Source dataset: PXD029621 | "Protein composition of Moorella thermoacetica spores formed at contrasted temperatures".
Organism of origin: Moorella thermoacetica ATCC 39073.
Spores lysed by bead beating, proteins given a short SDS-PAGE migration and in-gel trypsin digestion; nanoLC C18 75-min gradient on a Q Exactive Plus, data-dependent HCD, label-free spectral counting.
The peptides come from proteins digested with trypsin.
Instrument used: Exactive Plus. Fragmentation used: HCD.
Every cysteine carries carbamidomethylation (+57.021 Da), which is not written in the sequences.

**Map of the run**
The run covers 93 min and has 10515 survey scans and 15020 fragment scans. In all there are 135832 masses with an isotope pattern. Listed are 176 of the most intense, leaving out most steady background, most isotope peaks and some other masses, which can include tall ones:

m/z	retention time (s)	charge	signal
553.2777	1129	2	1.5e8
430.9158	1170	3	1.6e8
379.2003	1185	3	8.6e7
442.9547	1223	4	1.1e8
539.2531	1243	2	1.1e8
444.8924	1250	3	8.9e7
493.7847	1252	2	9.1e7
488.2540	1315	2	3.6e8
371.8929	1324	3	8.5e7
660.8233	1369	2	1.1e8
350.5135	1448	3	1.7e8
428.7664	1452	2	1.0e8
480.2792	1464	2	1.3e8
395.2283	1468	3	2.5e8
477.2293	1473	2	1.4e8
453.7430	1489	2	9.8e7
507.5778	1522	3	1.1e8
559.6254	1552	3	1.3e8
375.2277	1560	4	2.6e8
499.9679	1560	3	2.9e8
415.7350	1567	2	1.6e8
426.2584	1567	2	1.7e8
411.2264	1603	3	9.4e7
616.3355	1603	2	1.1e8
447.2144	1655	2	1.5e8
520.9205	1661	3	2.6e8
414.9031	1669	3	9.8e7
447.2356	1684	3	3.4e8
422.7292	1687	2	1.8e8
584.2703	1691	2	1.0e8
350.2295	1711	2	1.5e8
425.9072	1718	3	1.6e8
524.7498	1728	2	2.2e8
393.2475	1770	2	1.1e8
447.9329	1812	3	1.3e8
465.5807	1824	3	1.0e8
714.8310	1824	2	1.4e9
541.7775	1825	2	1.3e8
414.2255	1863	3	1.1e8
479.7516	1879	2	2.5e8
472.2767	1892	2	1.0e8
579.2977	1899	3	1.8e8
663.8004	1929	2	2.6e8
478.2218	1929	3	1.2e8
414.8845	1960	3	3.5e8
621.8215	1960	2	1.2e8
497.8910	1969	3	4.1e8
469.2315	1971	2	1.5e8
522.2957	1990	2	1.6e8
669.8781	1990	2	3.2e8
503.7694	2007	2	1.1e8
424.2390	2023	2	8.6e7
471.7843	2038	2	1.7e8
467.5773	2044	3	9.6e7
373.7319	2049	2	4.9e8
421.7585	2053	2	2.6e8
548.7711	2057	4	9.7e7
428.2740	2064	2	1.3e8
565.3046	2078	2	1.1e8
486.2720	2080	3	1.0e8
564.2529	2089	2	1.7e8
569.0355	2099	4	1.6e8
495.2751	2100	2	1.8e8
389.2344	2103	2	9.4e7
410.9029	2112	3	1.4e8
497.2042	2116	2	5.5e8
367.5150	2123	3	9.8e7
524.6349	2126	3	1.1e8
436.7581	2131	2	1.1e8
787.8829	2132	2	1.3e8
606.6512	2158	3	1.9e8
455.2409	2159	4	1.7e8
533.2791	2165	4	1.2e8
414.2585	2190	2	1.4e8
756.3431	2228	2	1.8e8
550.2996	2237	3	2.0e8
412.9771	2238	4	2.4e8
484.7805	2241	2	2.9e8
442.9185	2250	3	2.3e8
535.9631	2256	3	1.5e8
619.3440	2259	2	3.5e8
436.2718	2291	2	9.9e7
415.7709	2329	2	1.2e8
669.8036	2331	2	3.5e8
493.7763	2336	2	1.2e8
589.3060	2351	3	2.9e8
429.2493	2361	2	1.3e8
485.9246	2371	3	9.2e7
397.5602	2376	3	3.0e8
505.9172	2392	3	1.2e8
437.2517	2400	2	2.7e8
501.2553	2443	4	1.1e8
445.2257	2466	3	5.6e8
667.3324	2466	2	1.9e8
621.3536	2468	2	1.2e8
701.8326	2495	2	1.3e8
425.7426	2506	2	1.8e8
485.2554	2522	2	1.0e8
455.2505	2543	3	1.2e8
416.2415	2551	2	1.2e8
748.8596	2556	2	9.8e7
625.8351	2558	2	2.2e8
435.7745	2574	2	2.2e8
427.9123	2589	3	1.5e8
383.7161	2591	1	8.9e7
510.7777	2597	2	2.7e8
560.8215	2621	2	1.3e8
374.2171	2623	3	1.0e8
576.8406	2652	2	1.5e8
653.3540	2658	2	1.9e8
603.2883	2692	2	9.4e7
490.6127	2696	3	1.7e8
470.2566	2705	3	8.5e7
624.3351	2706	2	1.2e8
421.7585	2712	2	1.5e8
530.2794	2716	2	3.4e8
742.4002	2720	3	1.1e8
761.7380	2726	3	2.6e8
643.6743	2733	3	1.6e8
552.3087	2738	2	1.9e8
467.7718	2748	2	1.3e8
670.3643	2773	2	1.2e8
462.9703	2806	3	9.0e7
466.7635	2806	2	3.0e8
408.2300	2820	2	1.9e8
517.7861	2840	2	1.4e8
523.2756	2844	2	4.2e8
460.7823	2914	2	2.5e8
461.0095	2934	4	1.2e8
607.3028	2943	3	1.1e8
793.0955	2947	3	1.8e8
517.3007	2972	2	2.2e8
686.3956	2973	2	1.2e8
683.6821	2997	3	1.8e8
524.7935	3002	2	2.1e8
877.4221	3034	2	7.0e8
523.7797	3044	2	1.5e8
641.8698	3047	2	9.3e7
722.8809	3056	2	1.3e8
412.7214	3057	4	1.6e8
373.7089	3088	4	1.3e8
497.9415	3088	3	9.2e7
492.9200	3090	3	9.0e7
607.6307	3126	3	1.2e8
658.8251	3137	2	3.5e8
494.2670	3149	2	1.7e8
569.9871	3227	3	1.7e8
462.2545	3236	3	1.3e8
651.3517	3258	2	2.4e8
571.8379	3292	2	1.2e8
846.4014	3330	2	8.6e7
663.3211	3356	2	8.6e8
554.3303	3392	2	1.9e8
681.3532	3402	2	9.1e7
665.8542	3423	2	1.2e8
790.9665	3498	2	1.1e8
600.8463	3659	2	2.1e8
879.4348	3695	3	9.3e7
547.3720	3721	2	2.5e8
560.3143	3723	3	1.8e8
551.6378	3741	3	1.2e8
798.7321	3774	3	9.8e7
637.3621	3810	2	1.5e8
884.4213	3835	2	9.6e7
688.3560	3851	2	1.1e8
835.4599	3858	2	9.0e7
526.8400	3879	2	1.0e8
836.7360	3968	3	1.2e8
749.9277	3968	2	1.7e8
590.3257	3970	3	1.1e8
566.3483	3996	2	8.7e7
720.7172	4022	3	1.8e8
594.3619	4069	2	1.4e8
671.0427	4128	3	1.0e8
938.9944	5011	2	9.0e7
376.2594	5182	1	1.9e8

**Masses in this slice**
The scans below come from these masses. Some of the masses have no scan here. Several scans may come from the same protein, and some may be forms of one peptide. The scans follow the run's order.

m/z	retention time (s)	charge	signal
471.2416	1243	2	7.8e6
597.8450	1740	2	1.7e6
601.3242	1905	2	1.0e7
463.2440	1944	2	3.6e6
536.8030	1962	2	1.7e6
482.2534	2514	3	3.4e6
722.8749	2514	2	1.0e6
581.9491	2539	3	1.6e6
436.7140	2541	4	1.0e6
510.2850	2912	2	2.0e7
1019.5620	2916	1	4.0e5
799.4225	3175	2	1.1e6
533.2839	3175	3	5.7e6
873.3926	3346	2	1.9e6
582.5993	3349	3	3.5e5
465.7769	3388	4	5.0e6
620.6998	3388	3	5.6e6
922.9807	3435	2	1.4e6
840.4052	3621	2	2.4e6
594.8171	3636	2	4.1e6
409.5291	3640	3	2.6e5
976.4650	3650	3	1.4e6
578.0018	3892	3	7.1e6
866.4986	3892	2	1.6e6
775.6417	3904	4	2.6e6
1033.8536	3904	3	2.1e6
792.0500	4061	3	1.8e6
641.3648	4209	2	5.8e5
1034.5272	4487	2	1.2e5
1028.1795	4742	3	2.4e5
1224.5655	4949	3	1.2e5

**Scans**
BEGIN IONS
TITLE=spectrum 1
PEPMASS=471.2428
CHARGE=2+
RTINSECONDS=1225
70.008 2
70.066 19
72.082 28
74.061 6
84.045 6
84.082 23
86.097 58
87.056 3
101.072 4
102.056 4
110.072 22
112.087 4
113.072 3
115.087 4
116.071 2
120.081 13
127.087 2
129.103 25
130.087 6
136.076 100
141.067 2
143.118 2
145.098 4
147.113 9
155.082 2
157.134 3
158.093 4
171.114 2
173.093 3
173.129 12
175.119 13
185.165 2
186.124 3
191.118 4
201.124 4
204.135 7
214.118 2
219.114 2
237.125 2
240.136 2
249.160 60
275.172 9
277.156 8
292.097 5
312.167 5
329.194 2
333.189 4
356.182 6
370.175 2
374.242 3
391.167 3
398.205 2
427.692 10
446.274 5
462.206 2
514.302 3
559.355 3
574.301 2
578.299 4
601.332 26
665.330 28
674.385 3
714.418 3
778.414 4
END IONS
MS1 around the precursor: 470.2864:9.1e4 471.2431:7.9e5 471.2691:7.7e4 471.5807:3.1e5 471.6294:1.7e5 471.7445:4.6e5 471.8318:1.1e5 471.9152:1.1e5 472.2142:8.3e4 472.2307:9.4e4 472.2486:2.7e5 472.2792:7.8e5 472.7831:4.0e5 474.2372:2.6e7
Possible identities:
* YLSGM[Oxidation]VAGK (prob. 0.99)
Source protein: Nucleoside-binding protein (Moth_1953, Q2RH38)
Annotated peaks: 136.08 Y immonium; 249.16 a2+; 86.10 L/I immonium; 72.08 V immonium; 665.33 y7+; 601.33 y7-CH4SO+; 129.10 y1-H2O+; 84.08 K-NH3 immonium; 173.13 LS-CO internal; 275.17 y3+; 147.11 y1+; 277.16 b2+; 204.14 y2+; 130.09 y1-NH3+; 292.10 SGM[Oxidation] internal; 201.12 LS internal; 578.30 y6+; 778.41 y8+; 714.42 y8-CH4SO+; 374.24 y4+; 186.12 y2-H2O+; 391.17 SGM[Oxidation]V internal; 514.30 y6-CH4SO+; 143.12 VA-CO internal; 171.11 VA internal

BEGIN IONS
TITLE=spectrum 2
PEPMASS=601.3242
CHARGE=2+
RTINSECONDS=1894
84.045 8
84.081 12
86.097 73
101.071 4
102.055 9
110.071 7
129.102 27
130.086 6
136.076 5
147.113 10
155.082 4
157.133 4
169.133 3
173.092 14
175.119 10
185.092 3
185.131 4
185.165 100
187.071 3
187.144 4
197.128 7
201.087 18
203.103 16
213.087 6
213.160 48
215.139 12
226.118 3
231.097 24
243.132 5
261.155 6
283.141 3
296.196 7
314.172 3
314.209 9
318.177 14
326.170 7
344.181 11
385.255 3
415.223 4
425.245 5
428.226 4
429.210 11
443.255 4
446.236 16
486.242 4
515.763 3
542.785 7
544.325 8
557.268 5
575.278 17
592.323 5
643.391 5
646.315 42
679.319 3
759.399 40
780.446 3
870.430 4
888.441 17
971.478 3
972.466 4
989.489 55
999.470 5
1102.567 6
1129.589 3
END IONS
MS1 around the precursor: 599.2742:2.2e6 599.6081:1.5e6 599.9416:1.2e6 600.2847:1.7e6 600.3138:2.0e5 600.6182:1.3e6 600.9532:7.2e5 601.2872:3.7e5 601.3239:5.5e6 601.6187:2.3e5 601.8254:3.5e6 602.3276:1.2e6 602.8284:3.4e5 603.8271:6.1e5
Possible identities:
* VLTELAEQGNK (prob. 0.99)
Source protein: Nucleoside-binding protein (Moth_1953, Q2RH38)
Annotated peaks: 185.17 a2+; 86.10 L/I immonium; 989.49 y9+; 213.16 b2+; 646.32 y6+; 759.40 y7+; 129.10 y1-H2O+; 231.10 TE internal; 201.09 AE internal; 575.28 y5+; 888.44 y8+; 446.24 y4+; 203.10 TE-CO internal; 318.18 y3+; 173.09 AE-CO internal; 84.08 K-NH3 immonium; 215.14 LT internal; 429.21 y4-NH3+; 344.18 LTE internal; 147.11 y1+; 102.06 E immonium; 314.21 b3+; 84.05 E-H2O immonium; 542.79 y10-H2O++; 326.17 LTE-H2O internal; 197.13 LT-H2O internal; 296.20 b3-H2O+; 213.09 TE-H2O internal; 261.16 y2+; 130.09 y1-NH3+; 1102.57 y10+; 592.32 parent-H2O++; 557.27 y5-H2O+; 243.13 EL internal; 428.23 y4-H2O+; 870.43 y8-H2O+; 101.07 Q immonium; 187.14 LT-CO internal; 972.47 y9-NH3+; 486.24 y9-H2O++; 314.17 ELA internal; 971.48 y9-H2O+

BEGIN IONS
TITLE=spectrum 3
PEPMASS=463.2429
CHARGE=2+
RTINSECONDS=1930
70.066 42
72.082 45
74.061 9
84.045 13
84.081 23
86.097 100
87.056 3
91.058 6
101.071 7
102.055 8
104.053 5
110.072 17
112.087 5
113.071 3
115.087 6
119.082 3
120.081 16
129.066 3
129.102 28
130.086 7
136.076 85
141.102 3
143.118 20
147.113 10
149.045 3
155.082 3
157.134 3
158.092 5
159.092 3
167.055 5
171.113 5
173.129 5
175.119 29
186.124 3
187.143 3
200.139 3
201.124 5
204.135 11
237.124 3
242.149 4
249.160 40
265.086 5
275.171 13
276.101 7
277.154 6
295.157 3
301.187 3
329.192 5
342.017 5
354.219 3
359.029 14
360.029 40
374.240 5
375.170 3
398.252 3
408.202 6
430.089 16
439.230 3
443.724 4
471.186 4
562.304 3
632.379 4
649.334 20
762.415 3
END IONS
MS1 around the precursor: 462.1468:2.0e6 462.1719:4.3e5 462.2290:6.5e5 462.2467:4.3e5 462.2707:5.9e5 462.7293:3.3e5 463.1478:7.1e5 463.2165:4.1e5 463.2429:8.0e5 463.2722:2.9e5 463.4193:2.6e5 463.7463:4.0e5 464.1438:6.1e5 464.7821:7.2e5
Relative to scan 1, this peptide measures about 16.00 Da lighter. The peaks in common include scan 1's b2+, y1+, y2+, y3+ and y4+. Moved by the same mass: that scan's y6+ to 562.30, y7+ to 649.33, y8+ to 762.42.
Possible identities:
* YLSGMVAGK (prob. 0.99)
Source protein: Nucleoside-binding protein (Moth_1953, Q2RH38)
Annotated peaks: 86.10 L/I immonium; 136.08 Y immonium; 72.08 V immonium; 249.16 a2+; 129.10 y1-H2O+; 84.08 K-NH3 immonium; 143.12 VA-CO internal; 649.33 y7+; 275.17 y3+; 204.14 y2+; 147.11 y1+; 101.07 AG-CO internal; 276.10 SGM internal; 130.09 y1-NH3+; 277.15 b2+; 104.05 M immonium; 201.12 LS internal; 173.13 LS-CO internal; 374.24 y4+; 171.11 VA internal; 375.17 SGMV internal; 129.07 AG internal; 762.42 y8+; 186.12 y2-H2O+; 562.30 y6+

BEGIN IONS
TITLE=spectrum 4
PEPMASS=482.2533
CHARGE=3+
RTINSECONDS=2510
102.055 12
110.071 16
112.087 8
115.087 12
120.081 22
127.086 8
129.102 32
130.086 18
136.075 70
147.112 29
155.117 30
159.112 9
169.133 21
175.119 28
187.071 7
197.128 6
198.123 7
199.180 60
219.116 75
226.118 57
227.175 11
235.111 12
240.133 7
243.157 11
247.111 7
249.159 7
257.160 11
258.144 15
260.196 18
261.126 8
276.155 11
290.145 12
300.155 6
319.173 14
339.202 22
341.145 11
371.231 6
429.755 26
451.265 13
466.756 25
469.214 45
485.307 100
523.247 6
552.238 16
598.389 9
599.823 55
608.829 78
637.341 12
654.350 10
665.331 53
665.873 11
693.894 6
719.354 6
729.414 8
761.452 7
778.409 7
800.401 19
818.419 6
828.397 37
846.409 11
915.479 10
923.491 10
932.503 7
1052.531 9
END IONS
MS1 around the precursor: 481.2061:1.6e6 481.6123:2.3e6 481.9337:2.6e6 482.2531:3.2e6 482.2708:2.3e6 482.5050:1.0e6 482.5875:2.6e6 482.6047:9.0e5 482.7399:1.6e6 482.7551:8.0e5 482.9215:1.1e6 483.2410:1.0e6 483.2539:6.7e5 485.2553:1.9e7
Possible identities:
* M[Oxidation]VPQDVRDLVEK (prob. 0.90)
Source protein: Nucleoside-binding protein (Moth_1953, Q2RH38)
Annotated peaks: 219.12 a2+; 599.82 y10++; 129.10 y1-H2O+; 147.11 y1+; 429.76 y7++; 130.09 y1-NH3+; 258.14 y2-H2O+; 102.06 E immonium; 276.16 y2+; 112.09 R-NH3 immonium; 247.11 b2+; 523.25 b5-CH4SO+
Probably co-isolated: ESNRPVYIPQIK, 3+, precursor 481.94. Ions: 260.20 y2+; 485.31 y4+; 598.39 y5+; 761.45 y6+; 846.41 b7+

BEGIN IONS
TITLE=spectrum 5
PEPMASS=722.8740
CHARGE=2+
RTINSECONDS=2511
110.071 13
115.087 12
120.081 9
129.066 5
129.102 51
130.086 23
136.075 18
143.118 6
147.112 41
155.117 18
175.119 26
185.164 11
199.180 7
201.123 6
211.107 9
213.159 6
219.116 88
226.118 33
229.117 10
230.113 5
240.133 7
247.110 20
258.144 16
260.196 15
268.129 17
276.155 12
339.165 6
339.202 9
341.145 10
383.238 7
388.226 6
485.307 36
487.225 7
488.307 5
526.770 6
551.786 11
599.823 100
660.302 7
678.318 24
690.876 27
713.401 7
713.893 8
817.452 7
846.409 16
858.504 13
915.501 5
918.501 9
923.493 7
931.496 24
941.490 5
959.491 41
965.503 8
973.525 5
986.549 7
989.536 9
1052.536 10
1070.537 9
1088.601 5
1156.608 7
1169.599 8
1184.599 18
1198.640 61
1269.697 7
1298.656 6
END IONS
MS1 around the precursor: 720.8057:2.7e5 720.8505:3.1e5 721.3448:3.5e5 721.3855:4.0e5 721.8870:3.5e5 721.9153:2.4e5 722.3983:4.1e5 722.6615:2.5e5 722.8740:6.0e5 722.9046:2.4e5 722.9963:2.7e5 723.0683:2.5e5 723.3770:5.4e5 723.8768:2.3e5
The same neutral mass as scan 4, in a different charge state and at about the same time. Shared peaks include scan 4's b2+, y1+, y2+ and y10++.
Possible identities:
* M[Oxidation]VPQDVRDLVEK (prob. 0.99)
Source protein: Nucleoside-binding protein (Moth_1953, Q2RH38)
Annotated peaks: 599.82 y10++; 219.12 a2+; 1198.64 y10+; 129.10 y1-H2O+; 147.11 y1+; 226.12 PQ internal; 690.88 parent-CH4SO++; 130.09 y1-NH3+; 247.11 b2+; 258.14 y2-H2O+; 858.50 y7+; 276.16 y2+; 185.16 LV-CO internal; 341.15 PQD internal; 229.12 DL internal; 1070.54 b9+; 1169.60 b10+; 201.12 DL-CO internal; 213.16 LV internal; 488.31 y4+; 973.53 y8+

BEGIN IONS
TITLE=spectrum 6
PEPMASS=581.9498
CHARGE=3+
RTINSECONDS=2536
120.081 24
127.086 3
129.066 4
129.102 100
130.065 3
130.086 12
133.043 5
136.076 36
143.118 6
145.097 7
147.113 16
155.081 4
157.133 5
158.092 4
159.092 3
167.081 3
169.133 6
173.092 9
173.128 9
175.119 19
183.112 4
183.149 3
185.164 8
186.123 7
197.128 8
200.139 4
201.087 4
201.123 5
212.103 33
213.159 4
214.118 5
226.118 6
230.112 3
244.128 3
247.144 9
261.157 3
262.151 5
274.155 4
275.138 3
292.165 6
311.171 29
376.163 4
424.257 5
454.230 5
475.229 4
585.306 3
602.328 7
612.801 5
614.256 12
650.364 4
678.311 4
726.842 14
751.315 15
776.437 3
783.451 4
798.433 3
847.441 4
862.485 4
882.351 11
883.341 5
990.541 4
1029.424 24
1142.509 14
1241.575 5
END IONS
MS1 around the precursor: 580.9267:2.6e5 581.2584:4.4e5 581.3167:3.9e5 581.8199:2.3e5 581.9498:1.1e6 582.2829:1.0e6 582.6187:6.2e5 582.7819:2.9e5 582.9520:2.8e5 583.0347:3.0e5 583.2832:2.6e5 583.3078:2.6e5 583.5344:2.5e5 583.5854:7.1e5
Possible identities:
* KYPNVIFMHCSGYK (prob. 0.99)
Source protein: Nucleoside-binding protein (Moth_1953, Q2RH38)
Annotated peaks: 129.10 y1-H2O+; 136.08 Y immonium; 311.17 PNV internal; 1029.42 y8+; 120.08 F immonium; 147.11 y1+; 751.32 y6+; 726.84 y12++; 1142.51 y9+; 130.09 y1-NH3+; 614.26 y5+; 882.35 y7+; 602.33 b5+; 292.17 b2+; 454.23 y4+; 424.26 PNVI internal; 1241.58 y10+; 133.04 C(cam) immonium; 274.16 b2-H2O+; 862.49 b7+; 678.31 y11++; 376.16 y6++; 275.14 b2-NH3+; 585.31 b5-NH3+

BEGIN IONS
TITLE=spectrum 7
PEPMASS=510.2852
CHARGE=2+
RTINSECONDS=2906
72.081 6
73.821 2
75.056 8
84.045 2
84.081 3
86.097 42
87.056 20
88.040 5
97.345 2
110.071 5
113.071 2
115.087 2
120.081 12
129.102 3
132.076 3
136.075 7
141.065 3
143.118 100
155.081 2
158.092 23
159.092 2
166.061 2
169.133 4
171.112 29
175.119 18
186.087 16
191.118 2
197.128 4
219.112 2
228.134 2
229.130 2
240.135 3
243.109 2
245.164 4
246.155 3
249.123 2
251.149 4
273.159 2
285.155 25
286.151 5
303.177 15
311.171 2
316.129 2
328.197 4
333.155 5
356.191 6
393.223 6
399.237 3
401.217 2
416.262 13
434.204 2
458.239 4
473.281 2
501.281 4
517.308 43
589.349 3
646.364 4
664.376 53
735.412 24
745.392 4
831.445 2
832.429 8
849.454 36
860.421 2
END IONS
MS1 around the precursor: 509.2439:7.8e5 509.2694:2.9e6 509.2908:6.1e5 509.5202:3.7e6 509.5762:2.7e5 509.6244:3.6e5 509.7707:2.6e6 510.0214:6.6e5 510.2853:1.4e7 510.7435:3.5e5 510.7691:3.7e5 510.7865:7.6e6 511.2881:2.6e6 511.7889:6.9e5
Possible identities:
* GINAFTLGAR (prob. 0.99)
Source protein: Nucleoside-binding protein (Moth_1953, Q2RH38)
Annotated peaks: 143.12 a2+; 664.38 y6+; 517.31 y5+; 86.10 L/I immonium; 849.45 y8+; 171.11 b2+; 285.16 b3+; 735.41 y7+; 158.09 y1-NH3+; 87.06 N immonium; 175.12 y1+; 186.09 NA internal; 303.18 y3+; 416.26 y4+; 120.08 F immonium; 832.43 y8-NH3+; 356.19 b4+; 286.15 y3-NH3+; 333.16 NAF internal; 328.20 a4+; 646.36 y6-H2O+; 501.28 parent-H2O++; 399.24 y4-NH3+; 246.16 y2+; 228.13 IN internal; 249.12 FT internal; 434.20 NAFT internal; 831.45 y8-H2O+; 229.13 y2-NH3+; 191.12 AF-CO internal; 219.11 AF internal

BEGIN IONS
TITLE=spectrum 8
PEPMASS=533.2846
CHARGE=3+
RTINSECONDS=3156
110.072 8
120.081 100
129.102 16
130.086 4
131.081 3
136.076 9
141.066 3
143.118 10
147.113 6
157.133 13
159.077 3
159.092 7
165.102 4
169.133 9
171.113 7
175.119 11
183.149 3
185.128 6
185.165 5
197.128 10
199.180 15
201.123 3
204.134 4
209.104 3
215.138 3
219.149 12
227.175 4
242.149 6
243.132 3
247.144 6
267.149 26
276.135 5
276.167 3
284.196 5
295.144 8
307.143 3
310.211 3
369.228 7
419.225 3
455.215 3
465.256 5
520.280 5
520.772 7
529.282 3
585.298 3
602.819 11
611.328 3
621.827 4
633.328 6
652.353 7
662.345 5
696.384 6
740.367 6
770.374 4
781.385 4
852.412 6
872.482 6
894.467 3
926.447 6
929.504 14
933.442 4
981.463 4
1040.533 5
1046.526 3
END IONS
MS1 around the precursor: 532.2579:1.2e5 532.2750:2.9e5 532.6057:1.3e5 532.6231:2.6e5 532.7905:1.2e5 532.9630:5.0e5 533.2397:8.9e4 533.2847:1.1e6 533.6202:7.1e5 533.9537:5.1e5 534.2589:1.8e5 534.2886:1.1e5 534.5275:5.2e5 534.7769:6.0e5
Possible identities:
* FFVFQGPIKDQSGK (prob. 0.99)
Source protein: Nucleoside-binding protein (Moth_1953, Q2RH38)
Annotated peaks: 120.08 F immonium; 267.15 a2+; 129.10 y1-H2O+; 929.50 y9+; 219.15 FV-CO internal; 602.82 y11++; 295.14 b2+; 520.77 y10-NH3++; 652.35 y12++; 247.14 FV internal; 872.48 y8+; 147.11 y1+; 1040.53 y10-NH3+; 276.14 FQ internal; 662.35 y6+; 520.28 y10-H2O++; 465.26 y9++; 130.09 y1-NH3+; 204.13 y2+; 529.28 y10++; 419.23 y4+

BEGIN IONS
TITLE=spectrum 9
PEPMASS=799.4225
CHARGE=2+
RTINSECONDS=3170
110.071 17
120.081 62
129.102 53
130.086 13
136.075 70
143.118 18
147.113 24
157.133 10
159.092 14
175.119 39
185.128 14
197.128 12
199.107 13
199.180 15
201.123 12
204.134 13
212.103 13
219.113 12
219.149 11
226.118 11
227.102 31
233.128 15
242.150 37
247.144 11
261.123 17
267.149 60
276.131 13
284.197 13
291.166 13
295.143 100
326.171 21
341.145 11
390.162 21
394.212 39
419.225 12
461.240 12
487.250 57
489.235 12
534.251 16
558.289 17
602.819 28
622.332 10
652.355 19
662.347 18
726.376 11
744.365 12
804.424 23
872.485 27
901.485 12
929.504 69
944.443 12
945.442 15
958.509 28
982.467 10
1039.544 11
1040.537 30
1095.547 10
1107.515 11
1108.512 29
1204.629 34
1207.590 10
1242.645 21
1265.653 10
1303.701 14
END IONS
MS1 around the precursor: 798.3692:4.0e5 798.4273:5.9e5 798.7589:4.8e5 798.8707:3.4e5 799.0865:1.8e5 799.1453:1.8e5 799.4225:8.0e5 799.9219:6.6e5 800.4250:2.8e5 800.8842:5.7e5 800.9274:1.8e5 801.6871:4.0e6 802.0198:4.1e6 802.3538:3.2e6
Same neutral mass as scan 8, at another charge and at about the same time. Shared peaks include that scan's y1+, y2+, y4+, y6+, y8+, y9+, y11++ and y12++.
Possible identities:
* FFVFQGPIKDQSGK (prob. 0.99)
Source protein: Nucleoside-binding protein (Moth_1953, Q2RH38)
Annotated peaks: 295.14 b2+; 929.50 y9+; 120.08 F immonium; 267.15 a2+; 129.10 y1-H2O+; 394.21 b3+; 1204.63 y11+; 1040.54 y10-NH3+; 602.82 y11++; 872.49 y8+; 147.11 y1+; 652.36 y12++; 662.35 y6+; 534.25 y5+; 1303.70 y12+; 204.13 y2+; 130.09 y1-NH3+; 276.13 FQ internal; 291.17 y3+; 419.23 y4+; 219.15 FV-CO internal; 1039.54 y10-H2O+; 247.14 FV internal
Probably co-isolated: YPEVYAEWAPNEK, 2+, precursor 798.37. Ions: 261.12 b2+; 390.16 b3+; 487.25 y4+; 489.24 b4+; 558.29 y5+; 744.37 y6+; 944.44 y8+; 1107.52 y9+

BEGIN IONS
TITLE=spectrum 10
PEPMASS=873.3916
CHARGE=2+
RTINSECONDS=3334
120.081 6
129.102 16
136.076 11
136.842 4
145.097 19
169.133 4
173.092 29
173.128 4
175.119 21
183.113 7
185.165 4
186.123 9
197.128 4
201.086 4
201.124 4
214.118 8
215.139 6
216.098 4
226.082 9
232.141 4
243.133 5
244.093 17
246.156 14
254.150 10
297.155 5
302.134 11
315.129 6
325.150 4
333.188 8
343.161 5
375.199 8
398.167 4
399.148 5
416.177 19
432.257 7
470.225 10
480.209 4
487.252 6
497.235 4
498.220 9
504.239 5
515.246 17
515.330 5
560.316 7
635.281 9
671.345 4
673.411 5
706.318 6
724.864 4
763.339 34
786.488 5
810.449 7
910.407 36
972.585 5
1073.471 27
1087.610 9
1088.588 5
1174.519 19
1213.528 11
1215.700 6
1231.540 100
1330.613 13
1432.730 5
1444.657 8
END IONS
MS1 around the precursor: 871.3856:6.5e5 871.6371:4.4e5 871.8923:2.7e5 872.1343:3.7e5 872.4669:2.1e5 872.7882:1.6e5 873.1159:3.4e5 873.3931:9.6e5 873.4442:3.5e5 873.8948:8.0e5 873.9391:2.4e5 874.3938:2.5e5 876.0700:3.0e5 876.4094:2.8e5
Possible identities:
* TAENVGTYFGAMEEAR (prob. 0.99)
Source protein: Nucleoside-binding protein (Moth_1953, Q2RH38)
Annotated peaks: 1231.54 y11+; 910.41 y8+; 763.34 y7+; 173.09 b2+; 1073.47 y9+; 175.12 y1+; 416.18 b4+; 1174.52 y10+; 145.10 a2+; 244.09 EN internal; 515.25 b5+; 246.16 y2+; 1330.61 y12+; 1213.53 y11-H2O+; 136.08 Y immonium; 302.13 b3+; 498.22 b5-NH3+; 186.12 NV-CO internal; 226.08 EN-H2O internal; 635.28 y5+; 214.12 NV internal; 1444.66 y13+; 375.20 y3+; 706.32 y6+; 487.25 a5+; 120.08 F immonium; 315.13 AEN internal; 504.24 y4+; 399.15 b4-NH3+; 343.16 ENV internal; 398.17 b4-H2O+; 216.10 EN-CO internal; 497.24 b5-H2O+; 201.09 AE internal; 325.15 ENV-H2O internal

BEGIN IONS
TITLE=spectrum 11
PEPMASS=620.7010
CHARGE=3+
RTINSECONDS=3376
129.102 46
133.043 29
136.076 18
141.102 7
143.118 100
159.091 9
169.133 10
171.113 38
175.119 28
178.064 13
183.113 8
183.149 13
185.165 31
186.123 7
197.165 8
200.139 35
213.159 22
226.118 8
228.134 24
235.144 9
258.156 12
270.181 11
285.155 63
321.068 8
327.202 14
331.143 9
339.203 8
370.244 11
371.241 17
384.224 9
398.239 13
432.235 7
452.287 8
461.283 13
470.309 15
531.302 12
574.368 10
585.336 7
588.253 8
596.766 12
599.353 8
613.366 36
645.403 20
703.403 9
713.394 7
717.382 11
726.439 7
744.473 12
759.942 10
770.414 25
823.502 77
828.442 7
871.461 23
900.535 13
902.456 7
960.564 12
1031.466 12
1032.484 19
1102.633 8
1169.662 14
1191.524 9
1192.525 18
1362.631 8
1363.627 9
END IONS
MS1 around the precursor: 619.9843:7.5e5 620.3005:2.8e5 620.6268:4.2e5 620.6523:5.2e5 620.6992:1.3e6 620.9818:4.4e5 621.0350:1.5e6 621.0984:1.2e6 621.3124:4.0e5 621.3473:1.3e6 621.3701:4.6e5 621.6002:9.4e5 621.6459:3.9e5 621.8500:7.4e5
Possible identities:
* KNVLGFVAAHPIPEVIR (prob. 0.99)
Source protein: Nucleoside-binding protein (Moth_1953, Q2RH38)
Annotated peaks: 823.50 y7+; 613.37 y5+; 175.12 y1+; 900.54 b9+; 960.56 y8+; 370.24 y3-NH3+; 759.94 y14++; 703.40 y13++; 1102.63 y10+; 226.12 b2-NH3+; 726.44 y6+

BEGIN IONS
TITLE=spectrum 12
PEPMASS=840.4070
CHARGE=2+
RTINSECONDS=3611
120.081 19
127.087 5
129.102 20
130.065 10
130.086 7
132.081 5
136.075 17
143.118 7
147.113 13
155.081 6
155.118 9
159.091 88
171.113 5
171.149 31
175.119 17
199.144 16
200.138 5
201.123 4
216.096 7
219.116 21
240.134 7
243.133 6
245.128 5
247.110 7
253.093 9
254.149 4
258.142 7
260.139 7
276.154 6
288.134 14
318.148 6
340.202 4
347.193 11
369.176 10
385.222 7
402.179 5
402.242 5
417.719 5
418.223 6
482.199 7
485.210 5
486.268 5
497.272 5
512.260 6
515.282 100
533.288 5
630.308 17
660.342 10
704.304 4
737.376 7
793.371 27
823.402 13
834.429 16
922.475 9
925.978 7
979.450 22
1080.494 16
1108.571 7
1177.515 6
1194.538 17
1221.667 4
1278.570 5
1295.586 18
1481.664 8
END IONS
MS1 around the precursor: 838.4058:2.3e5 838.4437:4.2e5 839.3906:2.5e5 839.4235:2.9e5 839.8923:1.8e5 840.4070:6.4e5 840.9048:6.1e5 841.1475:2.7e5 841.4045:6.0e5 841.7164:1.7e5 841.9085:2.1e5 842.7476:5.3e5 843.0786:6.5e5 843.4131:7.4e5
Possible identities:
* VVWTNTWYDPAAEK (prob. 0.99)
Source protein: Nucleoside-binding protein (Moth_1953, Q2RH38)
Annotated peaks: 515.28 y5+; 159.09 W immonium; 171.15 a2+; 793.37 y7+; 979.45 y8+; 129.10 y1-H2O+; 1295.59 y11+; 136.08 Y immonium; 1194.54 y10+; 630.31 y6+; 199.14 b2+; 1080.49 y9+; 288.13 WT internal; 147.11 y1+; 347.19 y3+; 369.18 PAAE internal; 1481.66 y12+; 216.10 TN internal; 240.13 PAA internal; 260.14 WT-CO internal; 130.09 y1-NH3+; 385.22 b3+; 258.14 y2-H2O+; 418.22 y4+; 1177.52 y10-NH3+; 276.15 y2+; 402.18 WTN internal; 486.27 b4+; 497.27 y5-H2O+; 1278.57 y11-NH3+

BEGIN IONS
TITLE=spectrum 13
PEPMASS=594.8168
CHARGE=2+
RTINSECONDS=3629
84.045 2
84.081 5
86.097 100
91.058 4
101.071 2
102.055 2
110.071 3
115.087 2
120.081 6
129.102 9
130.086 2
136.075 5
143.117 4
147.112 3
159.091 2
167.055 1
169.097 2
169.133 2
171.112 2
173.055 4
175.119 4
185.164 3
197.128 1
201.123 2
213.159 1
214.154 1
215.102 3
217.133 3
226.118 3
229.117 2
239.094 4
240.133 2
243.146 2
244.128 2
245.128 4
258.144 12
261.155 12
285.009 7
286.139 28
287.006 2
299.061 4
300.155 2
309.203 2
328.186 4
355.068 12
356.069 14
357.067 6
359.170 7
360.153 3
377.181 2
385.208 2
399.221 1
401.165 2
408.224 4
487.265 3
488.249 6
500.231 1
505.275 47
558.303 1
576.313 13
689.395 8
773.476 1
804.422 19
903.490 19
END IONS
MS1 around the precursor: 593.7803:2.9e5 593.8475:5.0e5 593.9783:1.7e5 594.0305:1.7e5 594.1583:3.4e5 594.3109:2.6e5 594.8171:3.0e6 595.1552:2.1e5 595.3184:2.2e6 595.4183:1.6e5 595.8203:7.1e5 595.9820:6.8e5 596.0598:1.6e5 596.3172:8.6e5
Possible identities:
* DGIVDLAPFNK (prob. 0.99)
Source protein: Nucleoside-binding protein (Moth_1953, Q2RH38)
Annotated peaks: 86.10 L/I immonium; 505.28 y4+; 286.14 b3+; 903.49 y8+; 804.42 y7+; 576.31 y5+; 261.16 y2+; 258.14 a3+; 129.10 y1-H2O+; 689.40 y6+; 359.17 PFN internal; 488.25 y4-NH3+; 120.08 F immonium; 84.08 K-NH3 immonium; 245.13 PF internal; 173.06 b2+; 143.12 GI-CO internal; 328.19 IVD internal; 408.22 y3+; 217.13 PF-CO internal; 147.11 y1+; 487.27 y4-H2O+; 185.16 IV-CO internal; 215.10 VD internal; 385.21 b4+; 201.12 DL-CO internal; 244.13 y2-NH3+; 169.10 AP internal; 229.12 DL internal; 171.11 GI internal; 130.09 y1-NH3+; 300.16 DLA internal; 243.15 y2-H2O+; 399.22 VDLA internal; 213.16 IV internal; 500.23 b5+

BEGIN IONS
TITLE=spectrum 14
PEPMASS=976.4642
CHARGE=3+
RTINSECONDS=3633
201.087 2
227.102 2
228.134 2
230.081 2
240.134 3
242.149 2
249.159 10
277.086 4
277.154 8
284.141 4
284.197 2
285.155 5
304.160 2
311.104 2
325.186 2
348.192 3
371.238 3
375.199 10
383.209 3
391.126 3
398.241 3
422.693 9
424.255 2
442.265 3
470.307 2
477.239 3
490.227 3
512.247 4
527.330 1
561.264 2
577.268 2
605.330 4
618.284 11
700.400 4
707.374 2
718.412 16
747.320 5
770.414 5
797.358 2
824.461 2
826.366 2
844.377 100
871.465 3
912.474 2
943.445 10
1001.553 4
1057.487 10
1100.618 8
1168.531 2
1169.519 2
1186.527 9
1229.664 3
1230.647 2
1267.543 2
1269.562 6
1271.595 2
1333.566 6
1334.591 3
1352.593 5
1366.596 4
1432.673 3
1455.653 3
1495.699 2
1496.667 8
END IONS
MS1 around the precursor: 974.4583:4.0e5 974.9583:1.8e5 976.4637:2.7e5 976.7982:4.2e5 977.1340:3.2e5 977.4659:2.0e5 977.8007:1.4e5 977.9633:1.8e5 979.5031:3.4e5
Possible identities:
* YLAEKLPWVETTYM[Oxidation]ENVPEGADAER (prob. 0.99)
Source protein: Nucleoside-binding protein (Moth_1953, Q2RH38)
Annotated peaks: 844.38 y8+; 718.41 b6+; 618.28 y6+; 1057.49 y10+; 249.16 a2+; 375.20 y3+; 943.45 y9+; 1186.53 y11+; 422.69 y8++; 277.15 b2+; 1100.62 b9+; 1269.56 y12-CH4SO+; 1333.57 y12+; 747.32 y7+; 700.40 b6-H2O+; 284.14 PW internal; 605.33 b5+; 1001.55 b8+; 277.09 M[Oxidation]E internal; 512.25 PWVE internal; 383.21 PWV internal; 477.24 b4+; 391.13 M[Oxidation]EN internal; 490.23 y4+; 1229.66 b10+; 348.19 b3+; 442.27 LAEK internal; 707.37 b12-H2O++; 826.37 y8-H2O+; 227.10 PE internal; 1169.52 y11-NH3+; 311.10 YM[Oxidation] internal; 1168.53 y11-H2O+; 201.09 AE internal; 304.16 y2+; 561.26 y5+

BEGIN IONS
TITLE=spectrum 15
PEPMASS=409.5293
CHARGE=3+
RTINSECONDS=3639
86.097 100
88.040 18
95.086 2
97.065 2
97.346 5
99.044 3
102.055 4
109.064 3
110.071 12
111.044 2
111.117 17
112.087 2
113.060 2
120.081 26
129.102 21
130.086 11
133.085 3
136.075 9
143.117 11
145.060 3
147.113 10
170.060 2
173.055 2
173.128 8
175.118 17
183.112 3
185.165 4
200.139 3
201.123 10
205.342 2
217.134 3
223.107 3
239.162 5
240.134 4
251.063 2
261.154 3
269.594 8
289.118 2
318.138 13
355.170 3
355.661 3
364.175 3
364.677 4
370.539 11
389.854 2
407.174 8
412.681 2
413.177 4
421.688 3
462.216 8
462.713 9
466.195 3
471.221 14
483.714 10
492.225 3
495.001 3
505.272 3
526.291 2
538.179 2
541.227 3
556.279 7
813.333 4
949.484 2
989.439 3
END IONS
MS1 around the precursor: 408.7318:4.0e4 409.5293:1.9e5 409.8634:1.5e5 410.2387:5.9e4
Compared with scan 13, this peptide measures about 37.95 Da heavier. Recurring here: that scan's b2+, y1+, y2+ and y4+. Shifted by that mass: scan 13's b5+ to 538.18.
Possible identities:
* DGIVDLAPFNK + a calcium ion in place of two protons (+37.947 Da) (site open) (prob. 0.90)
Source protein: Nucleoside-binding protein (Moth_1953, Q2RH38)
Annotated peaks: 86.10 L/I immonium; 120.08 F immonium; 129.10 y1-H2O+; 88.04 a1+; 471.22 y8++; 130.09 y1-NH3+; 147.11 y1+; 462.71 y8-NH3++; 462.22 y8-H2O++; 556.28 y10++; 413.18 y7-NH3++; 505.27 y4+; 421.69 y7++; 145.06 a2+; 261.15 y2+; 412.68 y7-H2O++; 173.06 b2+; 538.18 b5+

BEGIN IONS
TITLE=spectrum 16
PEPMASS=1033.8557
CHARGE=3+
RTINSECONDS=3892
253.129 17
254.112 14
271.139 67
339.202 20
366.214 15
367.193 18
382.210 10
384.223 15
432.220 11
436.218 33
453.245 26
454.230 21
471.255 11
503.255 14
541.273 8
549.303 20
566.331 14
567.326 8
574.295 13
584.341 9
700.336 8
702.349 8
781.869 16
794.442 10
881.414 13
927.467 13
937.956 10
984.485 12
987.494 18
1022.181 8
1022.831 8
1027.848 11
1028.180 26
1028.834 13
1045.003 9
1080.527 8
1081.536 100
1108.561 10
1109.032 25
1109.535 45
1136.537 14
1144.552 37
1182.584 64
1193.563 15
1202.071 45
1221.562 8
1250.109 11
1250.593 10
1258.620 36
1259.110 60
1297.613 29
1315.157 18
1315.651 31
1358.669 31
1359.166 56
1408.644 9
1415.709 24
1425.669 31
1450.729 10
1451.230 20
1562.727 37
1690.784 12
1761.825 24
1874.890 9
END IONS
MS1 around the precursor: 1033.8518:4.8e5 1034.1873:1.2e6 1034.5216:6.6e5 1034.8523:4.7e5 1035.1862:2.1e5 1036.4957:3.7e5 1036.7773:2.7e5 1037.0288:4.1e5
Possible identities:
* QAALSLLDAGADVIAQHQDTPGPQQAAQER (prob. 0.99)
Source protein: Nucleoside-binding protein (Moth_1953, Q2RH38)
Annotated peaks: 1081.54 y10+; 271.14 b3+; 1182.58 y11+; 1359.17 y26++ iso1; 1109.54 b12-NH3+; 1202.07 y23++; 1562.73 y14+; 1144.55 y22++; 1258.62 y24++; 1315.65 y25++ iso1; 1425.67 y13+; 1358.67 y26++; 1297.61 y12+; 1028.18 parent-NH3+++; 453.25 b5-H2O+; 1109.03 y21++; 1761.83 y16+; 454.23 b5-NH3+; 1451.23 y28++ iso1; 367.19 b4-NH3+; 987.49 y18++; 1315.16 y25++; 253.13 b3-H2O+; 781.87 y14++; 384.22 b4+; 366.21 b4-H2O+; 1193.56 y23-NH3++; 503.26 y4+; 566.33 b6-H2O+; 254.11 b3-NH3+; 574.30 y5+; 927.47 y8+; 881.41 y16++; 984.49 y9+; 1690.78 y15+; 432.22 y3+; 471.26 b5+; 1250.11 y24-NH3++; 1027.85 parent-H2O+++; 937.96 y17++; 794.44 b8-H2O+; 1450.73 y28++; 1108.56 b12-H2O+; 584.34 b6+; 1874.89 y17+; 1408.64 y13-NH3+; 1045.00 y19++; 541.27 y10++; 1080.53 y20++; 702.35 y6+

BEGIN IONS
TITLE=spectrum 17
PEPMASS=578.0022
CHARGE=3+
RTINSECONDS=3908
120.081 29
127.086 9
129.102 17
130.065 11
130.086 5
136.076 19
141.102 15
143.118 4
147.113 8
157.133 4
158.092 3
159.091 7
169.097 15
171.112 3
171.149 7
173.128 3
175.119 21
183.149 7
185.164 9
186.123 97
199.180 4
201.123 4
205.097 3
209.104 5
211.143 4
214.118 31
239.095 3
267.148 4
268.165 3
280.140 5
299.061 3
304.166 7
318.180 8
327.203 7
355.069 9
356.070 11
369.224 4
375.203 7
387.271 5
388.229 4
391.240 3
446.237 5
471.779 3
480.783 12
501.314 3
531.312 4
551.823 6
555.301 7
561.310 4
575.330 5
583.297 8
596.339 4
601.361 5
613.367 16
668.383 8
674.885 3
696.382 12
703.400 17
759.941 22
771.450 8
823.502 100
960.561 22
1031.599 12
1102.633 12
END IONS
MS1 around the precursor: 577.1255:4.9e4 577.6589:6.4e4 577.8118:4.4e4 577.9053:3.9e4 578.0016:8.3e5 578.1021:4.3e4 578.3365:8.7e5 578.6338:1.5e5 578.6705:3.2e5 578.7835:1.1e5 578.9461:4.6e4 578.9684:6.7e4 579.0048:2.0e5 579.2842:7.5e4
Compared with scan 11, this peptide measures about 128.10 Da lighter. Recurring here: that scan's y1+, y5+, y7+, y8+, y10+, y13++ and y14++.
Possible identities:
* NVLGFVAAHPIPEVIR (prob. 0.99)
Source protein: Nucleoside-binding protein (Moth_1953, Q2RH38)
Annotated peaks: 823.50 y7+; 186.12 a2+; 214.12 b2+; 120.08 F immonium; 960.56 y8+; 759.94 y14++; 175.12 y1+; 703.40 y13++; 613.37 y5+; 1102.63 y10+; 480.78 y8++; 1031.60 y9+; 318.18 LGF internal; 304.17 GFV internal; 327.20 b3+; 183.15 PI-CO internal; 375.20 GFVA internal; 551.82 y10++; 387.27 y3+; 601.36 y11++; 209.10 AH internal; 280.14 AAH internal; 143.12 LG-CO internal; 211.14 PI internal; 596.34 y5-NH3+; 205.10 GF internal; 674.89 y12++; 171.11 LG internal; 158.09 y1-NH3+; 471.78 y8-H2O++

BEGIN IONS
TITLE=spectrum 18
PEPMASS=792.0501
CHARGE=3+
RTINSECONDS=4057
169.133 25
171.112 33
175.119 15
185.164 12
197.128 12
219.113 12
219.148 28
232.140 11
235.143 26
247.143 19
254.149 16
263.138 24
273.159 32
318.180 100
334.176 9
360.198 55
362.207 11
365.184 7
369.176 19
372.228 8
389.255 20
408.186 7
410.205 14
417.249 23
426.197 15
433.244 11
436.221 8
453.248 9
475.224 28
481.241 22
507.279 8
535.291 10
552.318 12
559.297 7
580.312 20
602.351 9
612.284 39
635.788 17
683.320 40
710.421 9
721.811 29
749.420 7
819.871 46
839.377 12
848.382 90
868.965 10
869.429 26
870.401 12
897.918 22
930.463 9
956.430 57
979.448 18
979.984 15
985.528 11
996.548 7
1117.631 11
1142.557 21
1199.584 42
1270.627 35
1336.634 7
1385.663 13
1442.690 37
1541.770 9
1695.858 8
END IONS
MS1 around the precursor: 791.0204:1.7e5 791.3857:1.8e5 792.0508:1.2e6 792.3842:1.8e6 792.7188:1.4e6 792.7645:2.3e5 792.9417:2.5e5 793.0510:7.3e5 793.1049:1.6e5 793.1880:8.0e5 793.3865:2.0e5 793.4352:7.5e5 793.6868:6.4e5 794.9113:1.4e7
Possible identities:
* VAFVYVGPVGDAGWSWAHDQGR (prob. 0.99)
Source protein: Nucleoside-binding protein (Moth_1953, Q2RH38)
Annotated peaks: 318.18 b3+; 848.38 y16++; 956.43 y8+; 360.20 y3+; 819.87 y15++; 683.32 y6+; 612.28 y5+; 171.11 b2+; 721.81 y13++; 475.22 y4+; 219.15 FV-CO internal; 235.14 VY-CO internal; 169.13 PV-CO internal; 263.14 VY internal; 417.25 b4+; 897.92 y17++; 481.24 AFVY internal; 580.31 b5+; 389.26 a4+; 369.18 PVGD internal; 247.14 FV internal; 979.45 y18++; 635.79 y11++; 254.15 VGP internal; 426.20 y7-H2O++; 175.12 y1+; 410.21 FVY internal; 219.11 AF internal; 197.13 PV internal; 839.38 y16-H2O++; 552.32 a5+; 362.21 VYV internal; 232.14 y2+

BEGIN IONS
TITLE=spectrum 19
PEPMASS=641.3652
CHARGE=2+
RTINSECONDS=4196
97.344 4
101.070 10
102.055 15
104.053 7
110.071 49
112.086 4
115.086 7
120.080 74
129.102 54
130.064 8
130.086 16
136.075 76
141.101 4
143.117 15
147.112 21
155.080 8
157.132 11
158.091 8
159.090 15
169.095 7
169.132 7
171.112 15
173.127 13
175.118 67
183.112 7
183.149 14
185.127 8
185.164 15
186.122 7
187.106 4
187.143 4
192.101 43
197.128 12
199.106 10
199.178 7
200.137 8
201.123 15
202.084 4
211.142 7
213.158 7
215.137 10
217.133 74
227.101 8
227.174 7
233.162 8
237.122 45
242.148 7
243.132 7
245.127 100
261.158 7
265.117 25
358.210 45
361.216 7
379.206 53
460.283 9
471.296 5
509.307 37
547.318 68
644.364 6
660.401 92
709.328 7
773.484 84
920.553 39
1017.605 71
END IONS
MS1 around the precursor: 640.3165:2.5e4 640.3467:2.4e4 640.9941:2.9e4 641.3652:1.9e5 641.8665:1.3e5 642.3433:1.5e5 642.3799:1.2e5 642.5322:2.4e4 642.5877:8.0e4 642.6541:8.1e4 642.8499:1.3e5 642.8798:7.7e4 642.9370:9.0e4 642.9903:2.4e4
Possible identities:
* YTPFILSVVSR (prob. 0.99)
Source protein: RNA polymerase sigma factor SigI (sigI, Q2RHT9)
Annotated peaks: 245.13 PF internal; 660.40 y6+; 773.48 y7+; 136.08 Y immonium; 217.13 PF-CO internal; 120.08 F immonium; 1017.61 y9+; 547.32 y5+; 175.12 y1+; 358.21 PFI internal; 237.12 a2+; 920.55 y8+; 509.31 y9++; 265.12 b2+; 171.11 TP-CO internal; 201.12 LS internal; 173.13 LS-CO internal; 199.11 TP internal; 460.28 y4+; 158.09 y1-NH3+; 233.16 FI-CO internal; 261.16 FI internal; 361.22 y3+; 227.17 IL internal; 169.10 SV-H2O internal; 183.11 LS-H2O internal; 199.18 IL-CO internal; 471.30 PFIL internal; 187.11 SV internal; 112.09 R-NH3 immonium

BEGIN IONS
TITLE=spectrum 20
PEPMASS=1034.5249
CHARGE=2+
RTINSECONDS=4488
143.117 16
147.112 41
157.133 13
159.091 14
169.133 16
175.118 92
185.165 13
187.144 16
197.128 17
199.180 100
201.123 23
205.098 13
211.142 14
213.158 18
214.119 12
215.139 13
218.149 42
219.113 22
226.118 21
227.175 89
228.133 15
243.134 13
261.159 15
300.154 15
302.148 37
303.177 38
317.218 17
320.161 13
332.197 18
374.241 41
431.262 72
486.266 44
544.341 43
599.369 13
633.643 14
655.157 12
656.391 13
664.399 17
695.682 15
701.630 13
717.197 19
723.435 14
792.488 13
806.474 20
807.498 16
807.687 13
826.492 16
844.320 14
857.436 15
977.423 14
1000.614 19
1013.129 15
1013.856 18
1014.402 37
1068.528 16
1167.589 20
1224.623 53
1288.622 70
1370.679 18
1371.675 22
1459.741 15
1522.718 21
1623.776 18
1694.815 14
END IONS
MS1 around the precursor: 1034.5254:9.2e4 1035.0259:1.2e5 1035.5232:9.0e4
Possible identities:
* IIFATSFGYM[Oxidation]DYVINVAK (prob. 0.99)
Source protein: Nucleoside-binding protein (Moth_1953, Q2RH38)
Annotated peaks: 199.18 a2+; 227.18 b2+; 431.26 y4+; 1288.62 y11+; 1224.62 y11-CH4SO+; 544.34 y5+; 218.15 y2+; 374.24 b3+; 147.11 y1+; 302.15 FAT-H2O internal; 201.12 y2-NH3+; 1522.72 y13+; 806.47 y7+; 332.20 IFA internal; 1623.78 y14+; 317.22 y3+; 1068.53 y9+; 1694.82 y15+; 320.16 FAT internal

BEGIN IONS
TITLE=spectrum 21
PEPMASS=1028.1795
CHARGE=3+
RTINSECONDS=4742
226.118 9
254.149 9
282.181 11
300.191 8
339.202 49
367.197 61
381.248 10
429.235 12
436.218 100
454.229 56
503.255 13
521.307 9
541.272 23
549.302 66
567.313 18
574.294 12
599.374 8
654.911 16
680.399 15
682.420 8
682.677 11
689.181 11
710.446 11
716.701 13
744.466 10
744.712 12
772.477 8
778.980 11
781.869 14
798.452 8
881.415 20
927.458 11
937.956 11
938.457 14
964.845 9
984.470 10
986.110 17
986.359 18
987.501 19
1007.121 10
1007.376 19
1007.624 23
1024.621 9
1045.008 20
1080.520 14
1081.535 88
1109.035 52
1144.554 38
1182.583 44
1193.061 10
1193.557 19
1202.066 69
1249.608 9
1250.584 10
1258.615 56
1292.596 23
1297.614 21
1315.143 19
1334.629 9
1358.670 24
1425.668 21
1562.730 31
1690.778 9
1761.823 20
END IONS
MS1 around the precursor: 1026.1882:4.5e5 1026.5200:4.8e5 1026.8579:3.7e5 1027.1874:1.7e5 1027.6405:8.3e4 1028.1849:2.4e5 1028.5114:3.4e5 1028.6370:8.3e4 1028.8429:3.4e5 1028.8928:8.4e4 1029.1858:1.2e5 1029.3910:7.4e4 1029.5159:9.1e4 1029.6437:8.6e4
Against scan 16, this peptide measures about 17.03 Da lighter. Shared peaks include scan 16's y19++, y20++, y21++, y22++, y23++, y24++, y25++ and y26++. Shifted by that mass: scan 16's b4+ to 367.20, b5+ to 454.23, b6+ to 567.31.
Possible identities:
* [Gln->pyro-Glu]-QAALSLLDAGADVIAQHQDTPGPQQAAQER (prob. 0.99)
Source protein: Nucleoside-binding protein (Moth_1953, Q2RH38)
Annotated peaks: 436.22 b5-H2O+; 1081.54 y10+; 1202.07 y23++; 549.30 b6-H2O+; 367.20 b4+; 454.23 b5+; 1258.62 y24++; 1109.04 y21++; 339.20 a4+; 1182.58 y11+; 1144.55 y22++; 1562.73 y14+; 1358.67 y26++; 541.27 y10++; 1425.67 y13+; 1297.61 y12+; 1761.82 y16+; 1045.01 y19++; 881.42 y16++; 1315.14 y25++; 1193.56 y23-NH3++; 987.50 y18++; 567.31 b6+; 680.40 b7+; 781.87 y14++; 938.46 y17++ iso1; 1080.52 y20++; 503.26 y4+; 429.24 SLLD internal; 574.29 y5+; 927.46 y8+; 937.96 y17++; 1193.06 y23-H2O++; 1690.78 y15+; 226.12 a3+; 1249.61 y24-H2O++

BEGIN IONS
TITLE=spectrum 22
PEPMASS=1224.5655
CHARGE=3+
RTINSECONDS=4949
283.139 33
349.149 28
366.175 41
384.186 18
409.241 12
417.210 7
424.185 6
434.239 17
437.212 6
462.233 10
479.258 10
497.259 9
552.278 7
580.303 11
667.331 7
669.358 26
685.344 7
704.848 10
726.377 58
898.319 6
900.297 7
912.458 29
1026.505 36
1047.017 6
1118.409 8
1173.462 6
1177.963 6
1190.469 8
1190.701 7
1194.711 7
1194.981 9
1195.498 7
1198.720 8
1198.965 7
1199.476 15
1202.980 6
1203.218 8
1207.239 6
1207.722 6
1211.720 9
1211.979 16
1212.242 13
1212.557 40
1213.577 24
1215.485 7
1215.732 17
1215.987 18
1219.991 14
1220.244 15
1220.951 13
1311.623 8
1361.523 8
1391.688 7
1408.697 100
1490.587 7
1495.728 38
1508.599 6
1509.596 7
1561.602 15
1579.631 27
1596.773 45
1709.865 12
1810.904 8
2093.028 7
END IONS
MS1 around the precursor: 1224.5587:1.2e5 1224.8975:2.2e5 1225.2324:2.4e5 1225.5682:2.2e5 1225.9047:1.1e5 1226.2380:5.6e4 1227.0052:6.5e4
Possible identities:
* GAYGIGYDSDM[Oxidation]SQFAPNATLTSPVWNWGPYYVK (prob. 0.90)
Source protein: Nucleoside-binding protein (Moth_1953, Q2RH38)
Annotated peaks: 1408.70 y11+; 726.38 y6+; 1596.77 y13+; 1495.73 y12+; 1026.51 y8+; 283.14 APN internal; 912.46 y7+; 349.15 b4+; 1579.63 b15+; 669.36 y5+; 384.19 PNAT internal; 434.24 a5+; 1561.60 b15-H2O+; 409.24 y3+; 1709.87 y14+; 462.23 b5+; 704.85 y11++; 1810.90 y15+; 1361.52 b13+; 1203.22 parent-CH4SO+++; 1509.60 b14+ iso1; 1490.59 b14-H2O+; 2093.03 y18+; 1508.60 b14+; 424.19 PYY internal; 1047.02 y18++

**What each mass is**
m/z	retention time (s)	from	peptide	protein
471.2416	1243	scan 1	YLSGM[Oxidation]VAGK	Nucleoside-binding protein (Q2RH38)
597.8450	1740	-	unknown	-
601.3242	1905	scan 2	VLTELAEQGNK	Nucleoside-binding protein (Q2RH38)
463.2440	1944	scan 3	YLSGMVAGK	Nucleoside-binding protein (Q2RH38)
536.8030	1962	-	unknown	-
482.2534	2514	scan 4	M[Oxidation]VPQDVRDLVEK	Nucleoside-binding protein (Q2RH38)
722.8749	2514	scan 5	M[Oxidation]VPQDVRDLVEK	Nucleoside-binding protein (Q2RH38)
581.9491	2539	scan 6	KYPNVIFMHCSGYK	Nucleoside-binding protein (Q2RH38)
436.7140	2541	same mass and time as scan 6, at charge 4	KYPNVIFMHCSGYK	Nucleoside-binding protein (Q2RH38)
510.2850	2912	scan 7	GINAFTLGAR	Nucleoside-binding protein (Q2RH38)
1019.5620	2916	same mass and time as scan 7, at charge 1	GINAFTLGAR	Nucleoside-binding protein (Q2RH38)
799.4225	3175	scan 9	FFVFQGPIKDQSGK	Nucleoside-binding protein (Q2RH38)
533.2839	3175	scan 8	FFVFQGPIKDQSGK	Nucleoside-binding protein (Q2RH38)
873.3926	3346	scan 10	TAENVGTYFGAMEEAR	Nucleoside-binding protein (Q2RH38)
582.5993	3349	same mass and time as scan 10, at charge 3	TAENVGTYFGAMEEAR	Nucleoside-binding protein (Q2RH38)
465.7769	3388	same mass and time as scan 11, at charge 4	KNVLGFVAAHPIPEVIR	Nucleoside-binding protein (Q2RH38)
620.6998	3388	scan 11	KNVLGFVAAHPIPEVIR	Nucleoside-binding protein (Q2RH38)
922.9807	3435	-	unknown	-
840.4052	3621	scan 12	VVWTNTWYDPAAEK	Nucleoside-binding protein (Q2RH38)
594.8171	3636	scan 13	DGIVDLAPFNK	Nucleoside-binding protein (Q2RH38)
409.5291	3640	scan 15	DGIVDLAPFNK and a calcium ion in place of two protons (+37.947 Da), position not fixed by the fragments	Nucleoside-binding protein (Q2RH38)
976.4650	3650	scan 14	YLAEKLPWVETTYM[Oxidation]ENVPEGADAER	Nucleoside-binding protein (Q2RH38)
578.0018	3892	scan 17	NVLGFVAAHPIPEVIR	Nucleoside-binding protein (Q2RH38)
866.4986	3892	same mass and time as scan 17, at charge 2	NVLGFVAAHPIPEVIR	Nucleoside-binding protein (Q2RH38)
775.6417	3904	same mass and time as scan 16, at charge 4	QAALSLLDAGADVIAQHQDTPGPQQAAQER	Nucleoside-binding protein (Q2RH38)
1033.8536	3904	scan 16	QAALSLLDAGADVIAQHQDTPGPQQAAQER	Nucleoside-binding protein (Q2RH38)
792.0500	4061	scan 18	VAFVYVGPVGDAGWSWAHDQGR	Nucleoside-binding protein (Q2RH38)
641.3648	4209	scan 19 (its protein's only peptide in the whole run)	YTPFILSVVSR	sigI (rests on one peptide)
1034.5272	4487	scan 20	IIFATSFGYM[Oxidation]DYVINVAK	Nucleoside-binding protein (Q2RH38)
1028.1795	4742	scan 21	[Gln->pyro-Glu]-QAALSLLDAGADVIAQHQDTPGPQQAAQER	Nucleoside-binding protein (Q2RH38)
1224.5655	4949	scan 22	GAYGIGYDSDM[Oxidation]SQFAPNATLTSPVWNWGPYYVK	Nucleoside-binding protein (Q2RH38)

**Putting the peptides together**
- Scans 1, 2, 3, 4, 5, 6, 7, 8, 9, 10, 11, 12, 13, 14, 15, 16, 17, 18, 20, 21 and 22: 16 peptides of Nucleoside-binding protein (Moth_1953, Q2RH38). These scans cover residues 46-67, 69-161, 165-191, 201-277, 298-320 and 330-343 of its 373 residues.